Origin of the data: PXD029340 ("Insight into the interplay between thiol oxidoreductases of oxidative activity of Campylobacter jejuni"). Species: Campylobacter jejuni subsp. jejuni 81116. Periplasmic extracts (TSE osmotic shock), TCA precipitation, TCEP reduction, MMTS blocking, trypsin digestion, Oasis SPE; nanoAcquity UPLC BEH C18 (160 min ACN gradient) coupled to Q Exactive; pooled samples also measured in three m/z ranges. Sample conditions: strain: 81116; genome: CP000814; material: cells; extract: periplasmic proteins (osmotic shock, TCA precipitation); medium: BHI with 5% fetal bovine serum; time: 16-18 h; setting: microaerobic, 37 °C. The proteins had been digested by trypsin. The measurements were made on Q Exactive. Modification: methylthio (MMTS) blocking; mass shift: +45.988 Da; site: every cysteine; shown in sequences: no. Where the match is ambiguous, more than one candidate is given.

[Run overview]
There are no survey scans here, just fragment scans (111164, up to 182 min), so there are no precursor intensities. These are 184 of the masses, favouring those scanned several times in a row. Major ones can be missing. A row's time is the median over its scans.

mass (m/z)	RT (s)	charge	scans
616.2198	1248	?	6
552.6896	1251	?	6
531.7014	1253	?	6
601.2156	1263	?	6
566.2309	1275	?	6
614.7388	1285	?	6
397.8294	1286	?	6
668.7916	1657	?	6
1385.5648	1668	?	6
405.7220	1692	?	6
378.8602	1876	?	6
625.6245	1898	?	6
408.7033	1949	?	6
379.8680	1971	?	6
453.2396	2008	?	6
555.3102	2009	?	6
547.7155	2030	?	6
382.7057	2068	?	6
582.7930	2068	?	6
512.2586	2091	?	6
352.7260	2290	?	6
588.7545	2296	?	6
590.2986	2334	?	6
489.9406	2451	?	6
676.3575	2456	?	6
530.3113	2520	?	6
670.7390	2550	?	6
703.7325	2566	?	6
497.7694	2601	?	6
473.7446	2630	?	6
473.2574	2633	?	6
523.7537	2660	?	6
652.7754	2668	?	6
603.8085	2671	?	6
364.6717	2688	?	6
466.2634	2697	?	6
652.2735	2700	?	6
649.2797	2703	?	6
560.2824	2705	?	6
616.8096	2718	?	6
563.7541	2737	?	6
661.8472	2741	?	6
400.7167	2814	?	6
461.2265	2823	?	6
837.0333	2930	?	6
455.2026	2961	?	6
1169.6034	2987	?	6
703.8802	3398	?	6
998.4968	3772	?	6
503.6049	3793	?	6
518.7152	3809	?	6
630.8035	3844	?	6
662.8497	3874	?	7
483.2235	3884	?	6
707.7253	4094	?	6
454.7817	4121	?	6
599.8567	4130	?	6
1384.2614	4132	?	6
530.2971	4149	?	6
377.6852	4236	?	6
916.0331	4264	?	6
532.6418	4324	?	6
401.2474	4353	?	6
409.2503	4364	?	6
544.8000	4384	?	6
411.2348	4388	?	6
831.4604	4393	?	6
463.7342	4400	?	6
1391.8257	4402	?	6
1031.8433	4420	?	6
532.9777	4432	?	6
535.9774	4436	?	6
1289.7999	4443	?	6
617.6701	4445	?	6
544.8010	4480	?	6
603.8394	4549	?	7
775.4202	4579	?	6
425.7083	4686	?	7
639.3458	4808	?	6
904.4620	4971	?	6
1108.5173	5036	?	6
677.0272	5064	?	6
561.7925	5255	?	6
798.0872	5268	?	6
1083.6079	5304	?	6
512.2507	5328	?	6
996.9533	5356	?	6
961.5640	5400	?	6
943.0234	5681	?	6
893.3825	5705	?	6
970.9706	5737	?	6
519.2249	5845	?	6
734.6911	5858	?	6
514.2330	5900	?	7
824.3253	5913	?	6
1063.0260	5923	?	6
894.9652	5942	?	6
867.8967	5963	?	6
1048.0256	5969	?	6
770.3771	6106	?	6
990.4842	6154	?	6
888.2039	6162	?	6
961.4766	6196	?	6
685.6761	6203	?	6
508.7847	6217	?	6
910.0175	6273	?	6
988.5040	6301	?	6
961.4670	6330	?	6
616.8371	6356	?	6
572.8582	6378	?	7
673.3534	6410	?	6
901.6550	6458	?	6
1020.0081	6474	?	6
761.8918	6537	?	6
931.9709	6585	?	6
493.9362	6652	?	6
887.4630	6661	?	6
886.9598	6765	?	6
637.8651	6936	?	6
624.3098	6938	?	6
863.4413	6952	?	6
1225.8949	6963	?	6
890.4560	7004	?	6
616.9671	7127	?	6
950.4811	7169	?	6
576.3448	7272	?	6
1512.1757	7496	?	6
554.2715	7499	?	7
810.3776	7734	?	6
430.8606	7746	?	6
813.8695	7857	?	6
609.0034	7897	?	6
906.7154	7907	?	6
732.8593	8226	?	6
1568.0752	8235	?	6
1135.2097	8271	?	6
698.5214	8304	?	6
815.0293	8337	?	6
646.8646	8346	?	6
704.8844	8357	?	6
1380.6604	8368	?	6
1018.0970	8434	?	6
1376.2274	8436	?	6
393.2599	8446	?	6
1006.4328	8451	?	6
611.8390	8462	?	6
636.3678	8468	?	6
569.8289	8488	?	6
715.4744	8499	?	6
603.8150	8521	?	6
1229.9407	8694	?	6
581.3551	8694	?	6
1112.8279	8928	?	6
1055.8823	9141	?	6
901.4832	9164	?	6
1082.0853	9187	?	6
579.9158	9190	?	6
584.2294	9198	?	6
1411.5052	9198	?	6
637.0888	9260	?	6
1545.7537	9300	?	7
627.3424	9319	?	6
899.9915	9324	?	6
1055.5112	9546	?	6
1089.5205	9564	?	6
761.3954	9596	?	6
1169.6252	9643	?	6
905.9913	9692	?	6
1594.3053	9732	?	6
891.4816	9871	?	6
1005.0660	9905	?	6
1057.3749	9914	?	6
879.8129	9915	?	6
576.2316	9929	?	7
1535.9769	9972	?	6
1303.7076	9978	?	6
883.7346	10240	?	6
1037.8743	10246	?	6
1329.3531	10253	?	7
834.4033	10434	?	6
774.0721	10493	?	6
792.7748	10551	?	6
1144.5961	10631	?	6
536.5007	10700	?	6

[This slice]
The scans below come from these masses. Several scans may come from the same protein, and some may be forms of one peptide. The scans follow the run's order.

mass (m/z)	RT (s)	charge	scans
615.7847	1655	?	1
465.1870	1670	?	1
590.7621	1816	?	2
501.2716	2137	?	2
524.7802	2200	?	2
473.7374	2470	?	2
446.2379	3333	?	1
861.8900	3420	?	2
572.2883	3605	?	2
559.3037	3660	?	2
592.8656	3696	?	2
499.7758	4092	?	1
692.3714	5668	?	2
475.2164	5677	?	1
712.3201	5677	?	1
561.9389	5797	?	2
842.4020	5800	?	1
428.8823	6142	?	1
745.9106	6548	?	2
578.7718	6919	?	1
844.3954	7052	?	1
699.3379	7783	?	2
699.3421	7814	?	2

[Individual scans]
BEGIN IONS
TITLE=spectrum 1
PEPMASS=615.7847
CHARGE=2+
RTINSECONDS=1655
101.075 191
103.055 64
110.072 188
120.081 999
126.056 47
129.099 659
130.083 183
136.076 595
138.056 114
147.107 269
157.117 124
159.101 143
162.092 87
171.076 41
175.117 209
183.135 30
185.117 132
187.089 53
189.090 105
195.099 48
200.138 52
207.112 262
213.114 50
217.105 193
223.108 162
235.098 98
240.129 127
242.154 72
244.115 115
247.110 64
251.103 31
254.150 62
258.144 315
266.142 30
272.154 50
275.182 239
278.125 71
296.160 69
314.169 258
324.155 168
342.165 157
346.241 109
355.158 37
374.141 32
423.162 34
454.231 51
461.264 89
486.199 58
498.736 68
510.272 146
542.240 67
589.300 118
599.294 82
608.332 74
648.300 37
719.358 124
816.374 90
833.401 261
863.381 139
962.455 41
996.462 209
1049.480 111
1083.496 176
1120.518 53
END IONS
Suggested sequence: FSYNEEDAKK (95%)
Labelled peaks:
ion	m/z
immonium F	120.081
immonium Y	136.076
a2	207.112
y7	833.401
y8	996.462
y9	1083.496
y6	719.358
y3	346.241
y7-NH3	816.374
y8²⁺	498.736

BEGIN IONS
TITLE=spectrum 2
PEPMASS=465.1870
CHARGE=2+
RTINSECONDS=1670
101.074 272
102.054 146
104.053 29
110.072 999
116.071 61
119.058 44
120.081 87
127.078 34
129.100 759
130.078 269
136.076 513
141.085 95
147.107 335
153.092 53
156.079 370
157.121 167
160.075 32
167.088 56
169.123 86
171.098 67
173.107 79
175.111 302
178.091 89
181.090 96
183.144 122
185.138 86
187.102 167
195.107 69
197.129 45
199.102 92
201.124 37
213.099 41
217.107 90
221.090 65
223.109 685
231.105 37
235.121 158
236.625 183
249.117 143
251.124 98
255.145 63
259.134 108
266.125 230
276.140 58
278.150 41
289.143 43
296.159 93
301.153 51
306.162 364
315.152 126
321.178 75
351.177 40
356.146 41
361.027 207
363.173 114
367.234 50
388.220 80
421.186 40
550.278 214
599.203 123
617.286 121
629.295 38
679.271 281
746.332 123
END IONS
Suggested sequence: SYEEDMR (25%); another sequence or form (75%)
Labelled peaks:
ion	m/z
a2	223.109
immonium Y	136.076
y2	306.162
y5	679.271
immonium E	102.054
y3	421.186
immonium M	104.053

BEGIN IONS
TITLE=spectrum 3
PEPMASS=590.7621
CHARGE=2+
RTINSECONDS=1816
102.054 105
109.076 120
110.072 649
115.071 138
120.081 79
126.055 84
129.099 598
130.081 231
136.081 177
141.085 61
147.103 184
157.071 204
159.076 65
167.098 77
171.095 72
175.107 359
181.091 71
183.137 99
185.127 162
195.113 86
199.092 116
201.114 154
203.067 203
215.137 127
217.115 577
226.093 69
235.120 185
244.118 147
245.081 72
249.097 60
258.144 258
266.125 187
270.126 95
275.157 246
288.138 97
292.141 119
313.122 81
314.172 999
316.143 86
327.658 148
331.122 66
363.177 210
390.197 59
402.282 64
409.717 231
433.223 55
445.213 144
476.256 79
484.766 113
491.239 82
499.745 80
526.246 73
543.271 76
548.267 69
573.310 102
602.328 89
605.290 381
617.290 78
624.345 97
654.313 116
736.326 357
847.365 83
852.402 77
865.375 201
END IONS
Suggested sequence: SDIEMGGTDQK (99%)
Labelled peaks:
ion	m/z
y6	605.290
y7	736.326
y2-NH3	258.144
b2	203.067
y8	865.375
y5-NH3²⁺	266.125
immonium E	102.054
y8-H2O	847.365
y4	491.239
y5	548.267
y3	390.197

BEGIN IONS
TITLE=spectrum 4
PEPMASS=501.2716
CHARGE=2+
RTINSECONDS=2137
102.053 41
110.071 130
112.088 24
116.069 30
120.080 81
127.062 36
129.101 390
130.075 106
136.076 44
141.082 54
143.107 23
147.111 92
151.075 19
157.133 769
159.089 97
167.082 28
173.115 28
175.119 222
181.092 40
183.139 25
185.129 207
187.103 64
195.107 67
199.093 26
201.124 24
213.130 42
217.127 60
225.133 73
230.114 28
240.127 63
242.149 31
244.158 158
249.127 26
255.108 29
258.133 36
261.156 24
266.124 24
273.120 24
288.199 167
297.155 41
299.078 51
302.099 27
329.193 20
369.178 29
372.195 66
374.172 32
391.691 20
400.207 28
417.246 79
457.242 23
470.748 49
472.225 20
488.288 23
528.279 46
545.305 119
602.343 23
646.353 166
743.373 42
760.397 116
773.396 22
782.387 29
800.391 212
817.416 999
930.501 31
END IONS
Suggested sequence: ALGNTQELR (99%)
Labelled peaks:
ion	m/z
y7	817.416
a2	157.133
y1	175.119
y7-NH3	800.391
b2	185.129
y5	646.353
y4	545.305
y6	760.397
y3	417.246
y4-NH3	528.279
y6-NH3	743.373
immonium E	102.053
b3	242.149
y8	930.501
internal GNT-H2O	255.108
internal TQ	230.114
y7-H2O²⁺	400.207
immonium R-NH3	112.088
internal GNT	273.120
b5	457.242

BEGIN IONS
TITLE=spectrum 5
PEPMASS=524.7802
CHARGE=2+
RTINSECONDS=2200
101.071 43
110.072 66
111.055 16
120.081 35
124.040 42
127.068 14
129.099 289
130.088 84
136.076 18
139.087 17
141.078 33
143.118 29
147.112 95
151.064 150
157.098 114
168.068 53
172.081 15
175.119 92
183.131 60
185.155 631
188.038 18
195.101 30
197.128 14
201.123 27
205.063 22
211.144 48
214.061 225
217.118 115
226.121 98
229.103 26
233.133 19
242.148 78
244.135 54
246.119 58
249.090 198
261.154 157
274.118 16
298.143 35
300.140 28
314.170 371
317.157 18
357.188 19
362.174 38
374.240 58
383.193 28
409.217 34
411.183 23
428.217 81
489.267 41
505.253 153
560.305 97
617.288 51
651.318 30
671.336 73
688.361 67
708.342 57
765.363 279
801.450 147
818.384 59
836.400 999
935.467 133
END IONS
Suggested sequence: IVAGGNQFSR (99%)
Labelled peaks:
ion	m/z
y8	836.400
y7	765.363
y9	935.467
y1	175.119
y8-H2O	818.384
y6	708.342
immonium Q	101.071
immonium F	120.081
y3	409.217
y5	651.318
y5-H2O²⁺	317.157
Likely interfering peptide: TM[Oxidation]LQADINK/2 at m/z 525.27, with y1 147.112, b2 249.090, y2 261.154, b3 362.174, y3 374.240, y4 489.267, y5 560.305, y6 688.361, y7 801.450

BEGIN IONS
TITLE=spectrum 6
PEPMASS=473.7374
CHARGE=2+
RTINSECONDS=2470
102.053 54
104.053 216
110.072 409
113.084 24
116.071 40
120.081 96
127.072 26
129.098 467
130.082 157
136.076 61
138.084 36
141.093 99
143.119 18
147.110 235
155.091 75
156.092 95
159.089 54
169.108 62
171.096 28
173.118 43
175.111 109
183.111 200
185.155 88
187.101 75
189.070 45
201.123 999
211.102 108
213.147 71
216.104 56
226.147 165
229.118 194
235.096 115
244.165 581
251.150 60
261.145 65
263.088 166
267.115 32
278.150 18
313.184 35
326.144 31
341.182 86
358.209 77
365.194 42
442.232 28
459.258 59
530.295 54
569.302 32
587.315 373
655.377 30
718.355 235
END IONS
Suggested sequence: DLMGATNPK (99%)
Labelled peaks:
ion	m/z
a2	201.123
y2	244.165
y6	587.315
y1	147.110
y7	718.355
immonium M	104.053
b2	229.118
y3-NH3	341.182
y3	358.209
y4	459.258
y5	530.295
internal MG	189.070
y6-H2O	569.302
y4-NH3	442.232

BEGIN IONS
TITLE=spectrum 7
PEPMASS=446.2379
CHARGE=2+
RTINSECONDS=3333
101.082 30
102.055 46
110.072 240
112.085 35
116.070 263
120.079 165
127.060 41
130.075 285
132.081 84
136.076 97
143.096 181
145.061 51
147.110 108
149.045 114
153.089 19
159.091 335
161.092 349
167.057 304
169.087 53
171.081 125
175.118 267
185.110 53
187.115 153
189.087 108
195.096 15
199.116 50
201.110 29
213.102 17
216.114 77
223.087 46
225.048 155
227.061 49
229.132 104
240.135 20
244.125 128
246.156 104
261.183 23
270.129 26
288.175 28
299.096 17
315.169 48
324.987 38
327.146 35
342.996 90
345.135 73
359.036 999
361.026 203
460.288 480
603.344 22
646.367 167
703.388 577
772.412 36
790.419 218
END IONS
Suggested sequence: TSGWTIAR (99%)
Labelled peaks:
ion	m/z
y6	703.388
y4	460.288
a2	161.092
immonium W	159.091
y1	175.118
y7	790.419
y5	646.367
b2	189.087
y2-NH3	229.132
y2	246.156
y7-H2O	772.412
immonium R-NH3	112.085

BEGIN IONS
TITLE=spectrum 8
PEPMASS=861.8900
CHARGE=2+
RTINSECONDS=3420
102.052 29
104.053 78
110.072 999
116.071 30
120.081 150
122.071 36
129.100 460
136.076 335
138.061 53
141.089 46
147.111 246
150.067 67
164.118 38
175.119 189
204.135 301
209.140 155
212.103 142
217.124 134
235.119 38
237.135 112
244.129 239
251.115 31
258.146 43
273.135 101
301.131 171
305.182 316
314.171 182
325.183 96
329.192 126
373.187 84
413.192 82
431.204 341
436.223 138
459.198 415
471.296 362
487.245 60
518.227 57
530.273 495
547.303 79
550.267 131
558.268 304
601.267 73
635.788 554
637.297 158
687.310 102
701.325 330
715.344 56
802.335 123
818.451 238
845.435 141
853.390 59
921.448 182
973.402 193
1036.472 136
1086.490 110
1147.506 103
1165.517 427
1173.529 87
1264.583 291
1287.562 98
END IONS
Suggested sequence: GTYHVEDGNLSNMTGK (99%)
Labelled peaks:
ion	m/z
immonium H	110.072
a5	530.273
y11	1165.517
b4	459.198
a4	431.204
immonium Y	136.076
y13²⁺	701.325
y3	305.182
b5	558.268
y2	204.135
y12	1264.583
y1	147.111
b9	973.402
y9	921.448
internal YH	301.131
y6	637.297
internal HV-CO	209.140
y4	436.223
y10	1036.472
y5	550.267
b7	802.335
internal HV	237.135
b10	1086.490
y11-H2O	1147.506
b6	687.310
internal YH-CO	273.135
b12	1287.562
b11	1173.529
immonium M	104.053

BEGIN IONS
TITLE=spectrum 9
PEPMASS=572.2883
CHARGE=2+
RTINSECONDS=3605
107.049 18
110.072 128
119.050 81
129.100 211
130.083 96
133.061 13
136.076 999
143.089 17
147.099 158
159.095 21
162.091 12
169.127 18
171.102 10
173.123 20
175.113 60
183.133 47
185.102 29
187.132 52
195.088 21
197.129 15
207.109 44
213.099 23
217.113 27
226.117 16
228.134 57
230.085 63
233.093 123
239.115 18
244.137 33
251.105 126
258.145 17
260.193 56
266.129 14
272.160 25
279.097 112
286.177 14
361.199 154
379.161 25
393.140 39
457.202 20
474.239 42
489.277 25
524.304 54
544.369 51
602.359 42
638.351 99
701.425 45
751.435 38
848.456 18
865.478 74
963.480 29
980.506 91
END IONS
Suggested sequence: YDNINYTIK (99%)
Labelled peaks:
ion	m/z
immonium Y	136.076
a2	251.105
b2	279.097
y5	638.351
y8	980.506
y7	865.478
internal NI	228.134
y2	260.193
y4	524.304
b3	393.140
y6	751.435
y8-NH3	963.480
internal NYT	379.161
internal DNIN	457.202
y7-NH3	848.456

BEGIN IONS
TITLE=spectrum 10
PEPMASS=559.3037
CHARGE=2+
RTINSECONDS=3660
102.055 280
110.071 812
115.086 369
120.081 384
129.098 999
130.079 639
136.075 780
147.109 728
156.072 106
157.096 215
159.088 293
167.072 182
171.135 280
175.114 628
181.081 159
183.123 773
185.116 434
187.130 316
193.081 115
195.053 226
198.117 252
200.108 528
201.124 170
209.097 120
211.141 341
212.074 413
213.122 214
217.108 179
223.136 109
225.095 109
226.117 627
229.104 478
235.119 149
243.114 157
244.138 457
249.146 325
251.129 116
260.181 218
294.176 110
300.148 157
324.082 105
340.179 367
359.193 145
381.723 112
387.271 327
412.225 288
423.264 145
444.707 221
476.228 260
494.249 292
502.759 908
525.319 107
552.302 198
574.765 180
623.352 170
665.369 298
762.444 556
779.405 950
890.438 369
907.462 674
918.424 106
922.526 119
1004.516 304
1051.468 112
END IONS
Suggested sequence: IPQNYDIVR (99%)
Labelled peaks:
ion	m/z
y6	779.405
y8²⁺	502.759
immonium Y	136.075
y7	907.462
y7-NH3	890.438
b2	211.141
y3	387.271
y8	1004.516
y8-NH3²⁺	494.249

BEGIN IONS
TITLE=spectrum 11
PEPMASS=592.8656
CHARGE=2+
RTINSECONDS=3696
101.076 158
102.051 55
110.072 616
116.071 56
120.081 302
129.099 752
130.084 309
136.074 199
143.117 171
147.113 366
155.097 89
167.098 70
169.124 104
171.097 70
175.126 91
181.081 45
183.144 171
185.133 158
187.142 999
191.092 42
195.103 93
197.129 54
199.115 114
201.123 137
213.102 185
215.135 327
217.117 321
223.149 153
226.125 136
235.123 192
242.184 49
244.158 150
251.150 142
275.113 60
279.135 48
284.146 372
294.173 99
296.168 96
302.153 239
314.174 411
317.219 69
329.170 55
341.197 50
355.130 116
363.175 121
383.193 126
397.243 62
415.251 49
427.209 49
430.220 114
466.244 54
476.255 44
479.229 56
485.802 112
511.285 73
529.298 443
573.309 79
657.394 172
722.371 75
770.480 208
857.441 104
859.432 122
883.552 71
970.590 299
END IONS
Suggested sequence: TLSIIKPDAVK (99%)
Labelled peaks:
ion	m/z
a2	187.142
y5	529.298
y1	147.113
b2	215.135
y9	970.590
y7	770.480
y6	657.394
internal PDAV	383.193
y9²⁺	485.802
y5-H2O	511.285
y8	883.552
y3	317.219
b4-H2O	397.243
b2-H2O	197.129
b4	415.251

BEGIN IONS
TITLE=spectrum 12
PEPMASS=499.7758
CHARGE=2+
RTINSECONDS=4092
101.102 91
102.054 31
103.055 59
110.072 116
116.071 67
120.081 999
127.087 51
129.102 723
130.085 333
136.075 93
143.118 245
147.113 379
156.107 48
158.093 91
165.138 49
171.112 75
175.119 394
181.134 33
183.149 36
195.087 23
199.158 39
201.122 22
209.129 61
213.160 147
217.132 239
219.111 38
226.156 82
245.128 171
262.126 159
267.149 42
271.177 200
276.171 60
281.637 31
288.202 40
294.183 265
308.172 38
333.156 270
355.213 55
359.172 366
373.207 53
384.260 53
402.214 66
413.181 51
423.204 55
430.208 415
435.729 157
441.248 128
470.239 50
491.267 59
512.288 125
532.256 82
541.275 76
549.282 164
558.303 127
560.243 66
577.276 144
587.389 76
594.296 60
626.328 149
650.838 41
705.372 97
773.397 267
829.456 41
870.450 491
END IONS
Suggested sequence: KPFNAFFK (99%)
Labelled peaks:
ion	m/z
immonium F	120.081
y1-H2O	129.102
y7	870.450
internal PFNA	430.208
y1	147.113
internal PFN	359.172
y1-NH3	130.085
internal FNA	333.156
y6	773.397
y2	294.183
internal PF-CO	217.132
internal PF	245.128
y7²⁺	435.729
y5	626.328
internal PFNAF	577.276
y3	441.248
b5	558.303
y4	512.288
b6	705.372
b2	226.156
b5-NH3	541.275
b2-NH3	209.129
y2-H2O	276.171
precursor-NH3²⁺	491.267
b3-H2O	355.213
b4-NH3	470.239
internal AF	219.111

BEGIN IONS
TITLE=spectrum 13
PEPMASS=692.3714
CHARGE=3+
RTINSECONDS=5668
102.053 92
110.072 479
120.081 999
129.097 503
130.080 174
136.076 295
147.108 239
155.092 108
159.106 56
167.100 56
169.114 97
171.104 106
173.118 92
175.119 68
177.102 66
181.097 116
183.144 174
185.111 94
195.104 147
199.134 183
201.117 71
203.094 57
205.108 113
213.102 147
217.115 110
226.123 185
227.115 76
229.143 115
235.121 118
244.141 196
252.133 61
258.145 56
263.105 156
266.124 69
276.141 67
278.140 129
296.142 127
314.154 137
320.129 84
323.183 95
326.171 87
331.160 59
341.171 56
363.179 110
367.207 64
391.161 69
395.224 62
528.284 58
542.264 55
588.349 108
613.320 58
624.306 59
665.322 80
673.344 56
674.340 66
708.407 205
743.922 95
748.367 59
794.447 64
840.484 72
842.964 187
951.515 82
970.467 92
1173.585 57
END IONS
Suggested sequence: AGFDPTAPDLHLGHSVVLTK (55%); another sequence or form (45%)
Labelled peaks:
ion	m/z
immonium F	120.081
immonium H	110.072
y13²⁺	708.407
y16²⁺	842.964
y14²⁺	743.922
internal PDL	326.171
y8	840.484
b4	391.161
y15²⁺	794.447

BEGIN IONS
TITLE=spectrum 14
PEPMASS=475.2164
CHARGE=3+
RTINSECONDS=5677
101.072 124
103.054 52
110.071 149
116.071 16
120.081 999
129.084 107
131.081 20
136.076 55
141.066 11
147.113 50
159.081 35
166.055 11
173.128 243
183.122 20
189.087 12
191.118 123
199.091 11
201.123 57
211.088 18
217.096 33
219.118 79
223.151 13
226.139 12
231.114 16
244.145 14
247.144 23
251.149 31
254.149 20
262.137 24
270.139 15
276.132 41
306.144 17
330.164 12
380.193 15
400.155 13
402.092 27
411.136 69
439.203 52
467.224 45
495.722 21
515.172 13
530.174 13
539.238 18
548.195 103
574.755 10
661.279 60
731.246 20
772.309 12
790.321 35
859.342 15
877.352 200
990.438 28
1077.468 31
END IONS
Suggested sequence: GAFASLSELHCDK (99%)
Labelled peaks:
ion	m/z
immonium F	120.081
internal SL-CO	173.128
y7	877.352
immonium H	110.071
a2	101.072
y4	548.195
y3	411.136
y5	661.279
internal SL	201.123
y1	147.113
internal SELH	467.224
b3	276.132
y6	790.321
internal LH	251.149
y9	1077.468
y8	990.438
internal HCD	402.092
y2	262.137
y8²⁺	495.722
y9²⁺	539.238
internal FAS	306.144
y7-H2O	859.342
internal ELH	380.193
internal LHCD	515.172
y6-H2O	772.309
internal LSE	330.164
y10²⁺	574.755

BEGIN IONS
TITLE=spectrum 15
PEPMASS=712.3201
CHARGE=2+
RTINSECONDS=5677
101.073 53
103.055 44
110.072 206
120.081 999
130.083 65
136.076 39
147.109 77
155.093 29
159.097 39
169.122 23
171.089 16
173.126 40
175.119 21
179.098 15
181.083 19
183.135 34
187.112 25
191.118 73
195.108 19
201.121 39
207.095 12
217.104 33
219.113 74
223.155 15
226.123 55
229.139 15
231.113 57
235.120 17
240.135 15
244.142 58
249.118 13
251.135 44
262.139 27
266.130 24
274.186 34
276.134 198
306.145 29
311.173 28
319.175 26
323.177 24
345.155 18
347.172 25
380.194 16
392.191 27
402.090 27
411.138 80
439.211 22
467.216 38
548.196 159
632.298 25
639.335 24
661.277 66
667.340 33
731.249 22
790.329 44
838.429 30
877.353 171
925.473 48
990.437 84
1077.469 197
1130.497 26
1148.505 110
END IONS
Same neutral mass as scan 14, at another charge and at about the same time. Recurring here: that scan's y2, y3, y4, y5, y6, y7, y8 and y9.
Suggested sequence: GAFASLSELHCDK (99%)
Labelled peaks:
ion	m/z
immonium F	120.081
immonium H	110.072
b3	276.134
y9	1077.469
y7	877.353
y4	548.196
y10	1148.505
y8	990.437
y3	411.138
internal AF	219.113
internal AF-CO	191.118
y5	661.277
y6	790.329
internal FAS	306.145
internal HCD	402.090
y2	262.139
a4	319.175
y10-H2O	1130.497
b4	347.172
internal ELH	380.194

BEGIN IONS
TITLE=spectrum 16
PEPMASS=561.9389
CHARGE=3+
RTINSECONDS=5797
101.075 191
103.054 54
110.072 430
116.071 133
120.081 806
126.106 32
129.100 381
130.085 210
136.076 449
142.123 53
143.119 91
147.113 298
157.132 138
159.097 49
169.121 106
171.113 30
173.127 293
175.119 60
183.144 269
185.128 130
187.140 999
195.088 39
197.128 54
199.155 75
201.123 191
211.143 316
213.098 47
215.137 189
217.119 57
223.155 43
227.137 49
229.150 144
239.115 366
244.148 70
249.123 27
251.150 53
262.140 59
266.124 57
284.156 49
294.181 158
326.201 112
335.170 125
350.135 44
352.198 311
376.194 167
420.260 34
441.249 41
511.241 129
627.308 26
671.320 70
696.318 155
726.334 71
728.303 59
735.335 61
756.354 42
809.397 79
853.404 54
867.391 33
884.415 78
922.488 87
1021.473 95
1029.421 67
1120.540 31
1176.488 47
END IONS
Suggested sequence: TLEGYVHQEDAFFK (99%)
Labelled peaks:
ion	m/z
immonium F	120.081
immonium Y	136.076
immonium H	110.072
y1-H2O	129.100
y1	147.113
y1-NH3	130.085
b2	215.137
y2	294.181
y8²⁺	511.241
y8	1021.473
y7	884.415
y12-H2O²⁺	726.334
y12²⁺	735.335
b2-H2O	197.128
internal EGY	350.135
y6	756.354
y3	441.249
y7-NH3	867.391
y9	1120.540
y5	627.308

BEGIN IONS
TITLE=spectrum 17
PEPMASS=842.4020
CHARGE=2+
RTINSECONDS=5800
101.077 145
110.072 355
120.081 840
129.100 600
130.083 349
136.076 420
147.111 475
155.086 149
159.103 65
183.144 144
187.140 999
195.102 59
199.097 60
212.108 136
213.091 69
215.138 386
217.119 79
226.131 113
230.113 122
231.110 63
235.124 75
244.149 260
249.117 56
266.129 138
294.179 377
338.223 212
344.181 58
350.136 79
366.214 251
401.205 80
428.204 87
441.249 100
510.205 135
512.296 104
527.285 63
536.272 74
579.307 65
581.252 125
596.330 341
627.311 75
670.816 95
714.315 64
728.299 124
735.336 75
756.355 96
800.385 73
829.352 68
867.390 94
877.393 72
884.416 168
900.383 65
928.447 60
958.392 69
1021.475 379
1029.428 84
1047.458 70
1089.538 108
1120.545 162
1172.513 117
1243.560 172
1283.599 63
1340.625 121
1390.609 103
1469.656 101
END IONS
Same neutral mass as scan 16, at another charge and at about the same time. Recurring here: scan 16's y2, y3, y5, y6, y7, y8, y9 and y12²⁺.
Suggested sequence: TLEGYVHQEDAFFK (99%)
Labelled peaks:
ion	m/z
a2	187.140
immonium F	120.081
y1-H2O	129.100
y1	147.111
immonium Y	136.076
b2	215.138
y8	1021.475
y2	294.179
immonium H	110.072
b11	1243.560
y7	884.416
y9	1120.545
y11	1340.625
b10	1172.513
y4	512.296
b12	1390.609
y12	1469.656
y3	441.249
y6	756.355
y11²⁺	670.816
y7-NH3	867.390
b4	401.205
internal EGY	350.136
y12²⁺	735.336
y5	627.311
b7	800.385
y10	1283.599
b8	928.447
b3	344.181

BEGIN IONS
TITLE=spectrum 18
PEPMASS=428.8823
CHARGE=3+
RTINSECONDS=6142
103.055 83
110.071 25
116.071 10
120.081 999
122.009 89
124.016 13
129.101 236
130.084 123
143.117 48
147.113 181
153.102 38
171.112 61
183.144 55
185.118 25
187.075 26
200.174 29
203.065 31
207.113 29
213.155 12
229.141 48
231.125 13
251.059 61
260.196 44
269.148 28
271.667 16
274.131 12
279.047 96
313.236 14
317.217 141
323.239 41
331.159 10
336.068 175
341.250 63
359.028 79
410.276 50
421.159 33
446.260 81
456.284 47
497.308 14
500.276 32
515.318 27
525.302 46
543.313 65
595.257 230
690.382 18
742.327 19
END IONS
Suggested sequence: KVLDSFCEGLK (99%)
Labelled peaks:
ion	m/z
immonium F	120.081
y1-H2O	129.101
y5	595.257
y1	147.113
internal CEG	336.068
y3	317.217
y1-NH3	130.084
internal CE	279.047
y4	446.260
b5	543.313
internal GL	171.112
internal GL-CO	143.117
b4	456.284
b5-H2O	525.302
y2	260.196
internal DS	203.065
a2	200.174
a5	515.318
y6	742.327
b6	690.382

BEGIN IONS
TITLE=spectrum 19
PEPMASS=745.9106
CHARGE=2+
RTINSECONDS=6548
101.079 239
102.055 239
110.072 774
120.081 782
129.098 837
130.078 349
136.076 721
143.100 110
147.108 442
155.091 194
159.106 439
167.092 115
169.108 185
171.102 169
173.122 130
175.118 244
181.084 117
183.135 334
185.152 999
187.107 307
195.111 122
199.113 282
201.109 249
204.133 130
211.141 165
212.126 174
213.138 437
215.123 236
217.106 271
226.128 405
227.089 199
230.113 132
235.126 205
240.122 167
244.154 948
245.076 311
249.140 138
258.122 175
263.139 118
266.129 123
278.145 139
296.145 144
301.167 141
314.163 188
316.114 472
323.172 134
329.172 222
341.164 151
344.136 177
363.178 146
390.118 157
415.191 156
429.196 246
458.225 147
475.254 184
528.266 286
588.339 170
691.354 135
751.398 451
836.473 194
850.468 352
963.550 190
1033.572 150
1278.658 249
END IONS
Suggested sequence: IVDEALVYIQEAK (99%)
Labelled peaks:
ion	m/z
immonium Y	136.076
y6	751.398
y7	850.468
b5	528.266
y11	1278.658
immonium E	102.055
y8	963.550
y4	475.254
y5	588.339
y4-NH3	458.225

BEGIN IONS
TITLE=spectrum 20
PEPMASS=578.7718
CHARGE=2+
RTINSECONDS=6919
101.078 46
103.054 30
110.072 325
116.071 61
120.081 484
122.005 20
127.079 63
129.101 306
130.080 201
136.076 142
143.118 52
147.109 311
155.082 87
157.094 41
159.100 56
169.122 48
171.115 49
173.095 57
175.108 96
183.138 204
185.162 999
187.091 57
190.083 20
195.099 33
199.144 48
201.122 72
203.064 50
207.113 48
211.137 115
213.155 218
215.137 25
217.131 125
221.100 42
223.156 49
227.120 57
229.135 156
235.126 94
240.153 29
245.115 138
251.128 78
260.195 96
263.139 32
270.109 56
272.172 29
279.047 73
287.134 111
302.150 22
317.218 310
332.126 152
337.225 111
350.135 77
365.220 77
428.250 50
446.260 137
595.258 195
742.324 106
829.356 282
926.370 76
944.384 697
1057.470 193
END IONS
Compared with scan 18, the neutral mass is about 128.10 Da lighter. Recurring here: scan 18's y2, y3, y4, y5 and y6.
Suggested sequence: VLDSFCEGLK (99%)
Labelled peaks:
ion	m/z
a2	185.162
y8	944.384
immonium F	120.081
y3	317.218
y1-H2O	129.101
y7	829.356
y5	595.258
y9	1057.470
internal DSF-H2O	332.126
y4	446.260
y6	742.324
y2	260.195
internal DSF	350.135
y8-H2O	926.370
internal CE	279.047
y4-H2O	428.250
internal DS	203.064

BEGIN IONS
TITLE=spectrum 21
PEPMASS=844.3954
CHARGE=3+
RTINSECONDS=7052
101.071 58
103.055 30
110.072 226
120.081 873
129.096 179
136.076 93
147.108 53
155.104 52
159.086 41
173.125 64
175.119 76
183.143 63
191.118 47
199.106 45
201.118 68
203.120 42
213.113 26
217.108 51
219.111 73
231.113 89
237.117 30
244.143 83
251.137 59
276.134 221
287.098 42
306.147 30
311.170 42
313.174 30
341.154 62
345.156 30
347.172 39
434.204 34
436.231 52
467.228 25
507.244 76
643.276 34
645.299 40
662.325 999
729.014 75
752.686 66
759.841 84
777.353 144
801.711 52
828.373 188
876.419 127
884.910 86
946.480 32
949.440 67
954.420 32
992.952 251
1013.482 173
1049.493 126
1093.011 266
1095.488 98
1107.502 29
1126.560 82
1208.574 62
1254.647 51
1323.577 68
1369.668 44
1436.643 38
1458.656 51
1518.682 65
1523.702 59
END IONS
Relative to scan 14, this peptide measures about 1107.54 Da heavier. Shared peaks include that scan's b3. Moved by the same mass, divided by the ion's charge: scan 14's y1 to 1254.647 (y10 here), y2 to 1369.668 (y11 here), y8²⁺ to 1049.493 (y17²⁺ here), y9²⁺ to 1093.011 (y18²⁺ here).
Suggested sequence: GAFASLSELHCDKLHVDPENFR (99%)
Labelled peaks:
ion	m/z
y5	662.325
immonium F	120.081
y18²⁺	1093.011
y16²⁺	992.952
immonium H	110.072
b3	276.134
b15²⁺	828.373
y8	1013.482
y6	777.353
y7	876.419
y17²⁺	1049.493
y14²⁺	884.910
y12²⁺	759.841
y9	1126.560
y1	175.119
y8²⁺	507.244
internal AF	219.111
y15²⁺	949.440
y19³⁺	752.686
a2	101.071
y3	436.231
y20³⁺	801.711
y10	1254.647
internal AF-CO	191.118
y11	1369.668
y5-NH3	645.299
b4	347.172
b5	434.204
internal FAS	306.147

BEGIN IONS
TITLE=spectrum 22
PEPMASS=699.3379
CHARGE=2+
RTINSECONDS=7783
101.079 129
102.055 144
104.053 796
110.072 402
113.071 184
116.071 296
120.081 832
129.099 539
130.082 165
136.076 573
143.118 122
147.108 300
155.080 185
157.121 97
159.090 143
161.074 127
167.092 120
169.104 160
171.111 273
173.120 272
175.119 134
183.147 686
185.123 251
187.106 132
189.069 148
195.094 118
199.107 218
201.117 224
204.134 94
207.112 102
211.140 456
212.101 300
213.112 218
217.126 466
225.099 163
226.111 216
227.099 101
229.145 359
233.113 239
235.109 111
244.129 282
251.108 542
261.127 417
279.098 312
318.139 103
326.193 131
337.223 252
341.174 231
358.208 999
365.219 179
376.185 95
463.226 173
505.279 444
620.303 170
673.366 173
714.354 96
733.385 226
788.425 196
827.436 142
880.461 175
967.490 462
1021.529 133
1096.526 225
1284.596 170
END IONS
Suggested sequence: LGMESFLDFPNK (99%)
Labelled peaks:
ion	m/z
y3	358.208
immonium F	120.081
immonium M	104.053
y8	967.490
y4	505.279
y2-NH3	244.129
b2	171.111
y6	733.385
y9	1096.526
y7	880.461
y5	620.303
y11	1284.596
immonium E	102.055
a2	143.118
internal FLD	376.185

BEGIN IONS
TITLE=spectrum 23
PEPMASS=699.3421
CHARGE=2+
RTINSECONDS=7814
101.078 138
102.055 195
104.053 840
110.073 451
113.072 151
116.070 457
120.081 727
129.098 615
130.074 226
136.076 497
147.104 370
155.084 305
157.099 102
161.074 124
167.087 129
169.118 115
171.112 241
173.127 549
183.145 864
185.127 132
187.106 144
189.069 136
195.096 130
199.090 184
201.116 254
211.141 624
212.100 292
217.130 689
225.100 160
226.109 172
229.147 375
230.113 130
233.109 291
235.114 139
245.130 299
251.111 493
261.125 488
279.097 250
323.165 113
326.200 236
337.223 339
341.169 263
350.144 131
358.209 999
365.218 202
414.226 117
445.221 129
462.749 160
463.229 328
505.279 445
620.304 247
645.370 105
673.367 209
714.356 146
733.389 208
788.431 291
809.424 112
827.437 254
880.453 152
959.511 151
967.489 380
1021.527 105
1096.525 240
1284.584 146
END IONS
Same precursor as scan 22. Recurring here: that scan's y3, y4, y5, y6, y7, y8, y9 and y11.
Suggested sequence: LGMESFLDFPNK (99%)
Labelled peaks:
ion	m/z
y3	358.209
immonium M	104.053
immonium F	120.081
y4	505.279
y8	967.489
y5	620.304
b2	171.112
y9	1096.525
y6	733.389
immonium E	102.055
y7	880.453
y11	1284.584

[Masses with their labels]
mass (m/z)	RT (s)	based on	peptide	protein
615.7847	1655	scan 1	FSYNEEDAKK	Cytochrome C (A0A694JKG4)
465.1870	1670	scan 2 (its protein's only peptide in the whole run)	SYEEDMR (only a guess)	cysS, if the peptide is right (rests on one peptide)
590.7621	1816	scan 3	SDIEMGGTDQK	tyrS
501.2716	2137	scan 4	ALGNTQELR	Cytochrome C (A0A694JKG4)
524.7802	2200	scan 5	IVAGGNQFSR	Cytochrome C (A0A694JKG4)
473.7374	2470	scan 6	DLMGATNPK	ndk
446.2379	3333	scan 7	TSGWTIAR	Cytochrome C (A0A694JKG4)
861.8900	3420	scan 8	GTYHVEDGNLSNMTGK	Cytochrome C (A0A694JKG4)
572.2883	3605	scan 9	YDNINYTIK	lolA
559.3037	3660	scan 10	IPQNYDIVR	lolA
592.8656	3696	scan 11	TLSIIKPDAVK	ndk
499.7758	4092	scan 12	KPFNAFFK	Cytochrome C (A0A694JKG4)
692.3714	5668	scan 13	AGFDPTAPDLHLGHSVVLTK (uncertain)	tyrS, if the peptide is right
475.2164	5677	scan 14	GAFASLSELHCDK	Hemoglobin fetal subunit beta (P02081) of Bos taurus (or a close relative), a contaminant
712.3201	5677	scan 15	GAFASLSELHCDK	Hemoglobin fetal subunit beta (P02081) of Bos taurus (or a close relative), a contaminant
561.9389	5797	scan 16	TLEGYVHQEDAFFK	Cytochrome C (A0A694JKG4)
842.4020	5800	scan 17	TLEGYVHQEDAFFK	Cytochrome C (A0A694JKG4)
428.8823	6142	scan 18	KVLDSFCEGLK	Hemoglobin fetal subunit beta (P02081) of Bos taurus (or a close relative), a contaminant
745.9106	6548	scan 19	IVDEALVYIQEAK	Cytochrome C (A0A694JKG4)
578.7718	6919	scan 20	VLDSFCEGLK	Hemoglobin fetal subunit beta (P02081) of Bos taurus (or a close relative), a contaminant
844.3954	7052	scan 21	GAFASLSELHCDKLHVDPENFR	Hemoglobin fetal subunit beta (P02081) of Bos taurus (or a close relative), a contaminant
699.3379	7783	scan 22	LGMESFLDFPNK	Cytochrome C (A0A694JKG4)
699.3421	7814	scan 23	LGMESFLDFPNK	Cytochrome C (A0A694JKG4)

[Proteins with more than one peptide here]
- Scans 1, 4, 5, 7, 8, 12, 16, 17, 19, 22 and 23: 9 peptides of Cytochrome C (DVI07_08710, A0A694JKG4). These scans cover residues 47-60, 114-125, 207-232, 309-317, 356-365, 369-376, 507-514 and 640-652 of its 656 residues.
- Scans 6 and 11: 2 peptides of Nucleoside diphosphate kinase (ndk, A8FKC1). These scans cover residues 4-14 and 86-94 of its 137 residues.
- Scans 9 and 10: 2 peptides of Outer-membrane lipoprotein carrier protein (lolA, Q9PNZ0). These scans cover residues 112-120 and 161-169 of its 169 residues.
- Scans 14, 15, 18, 20 and 21: 4 peptides of Hemoglobin fetal subunit beta (P02081, Bos taurus), a common contaminant. These scans cover residues 65-75 and 82-103 of its 145 residues.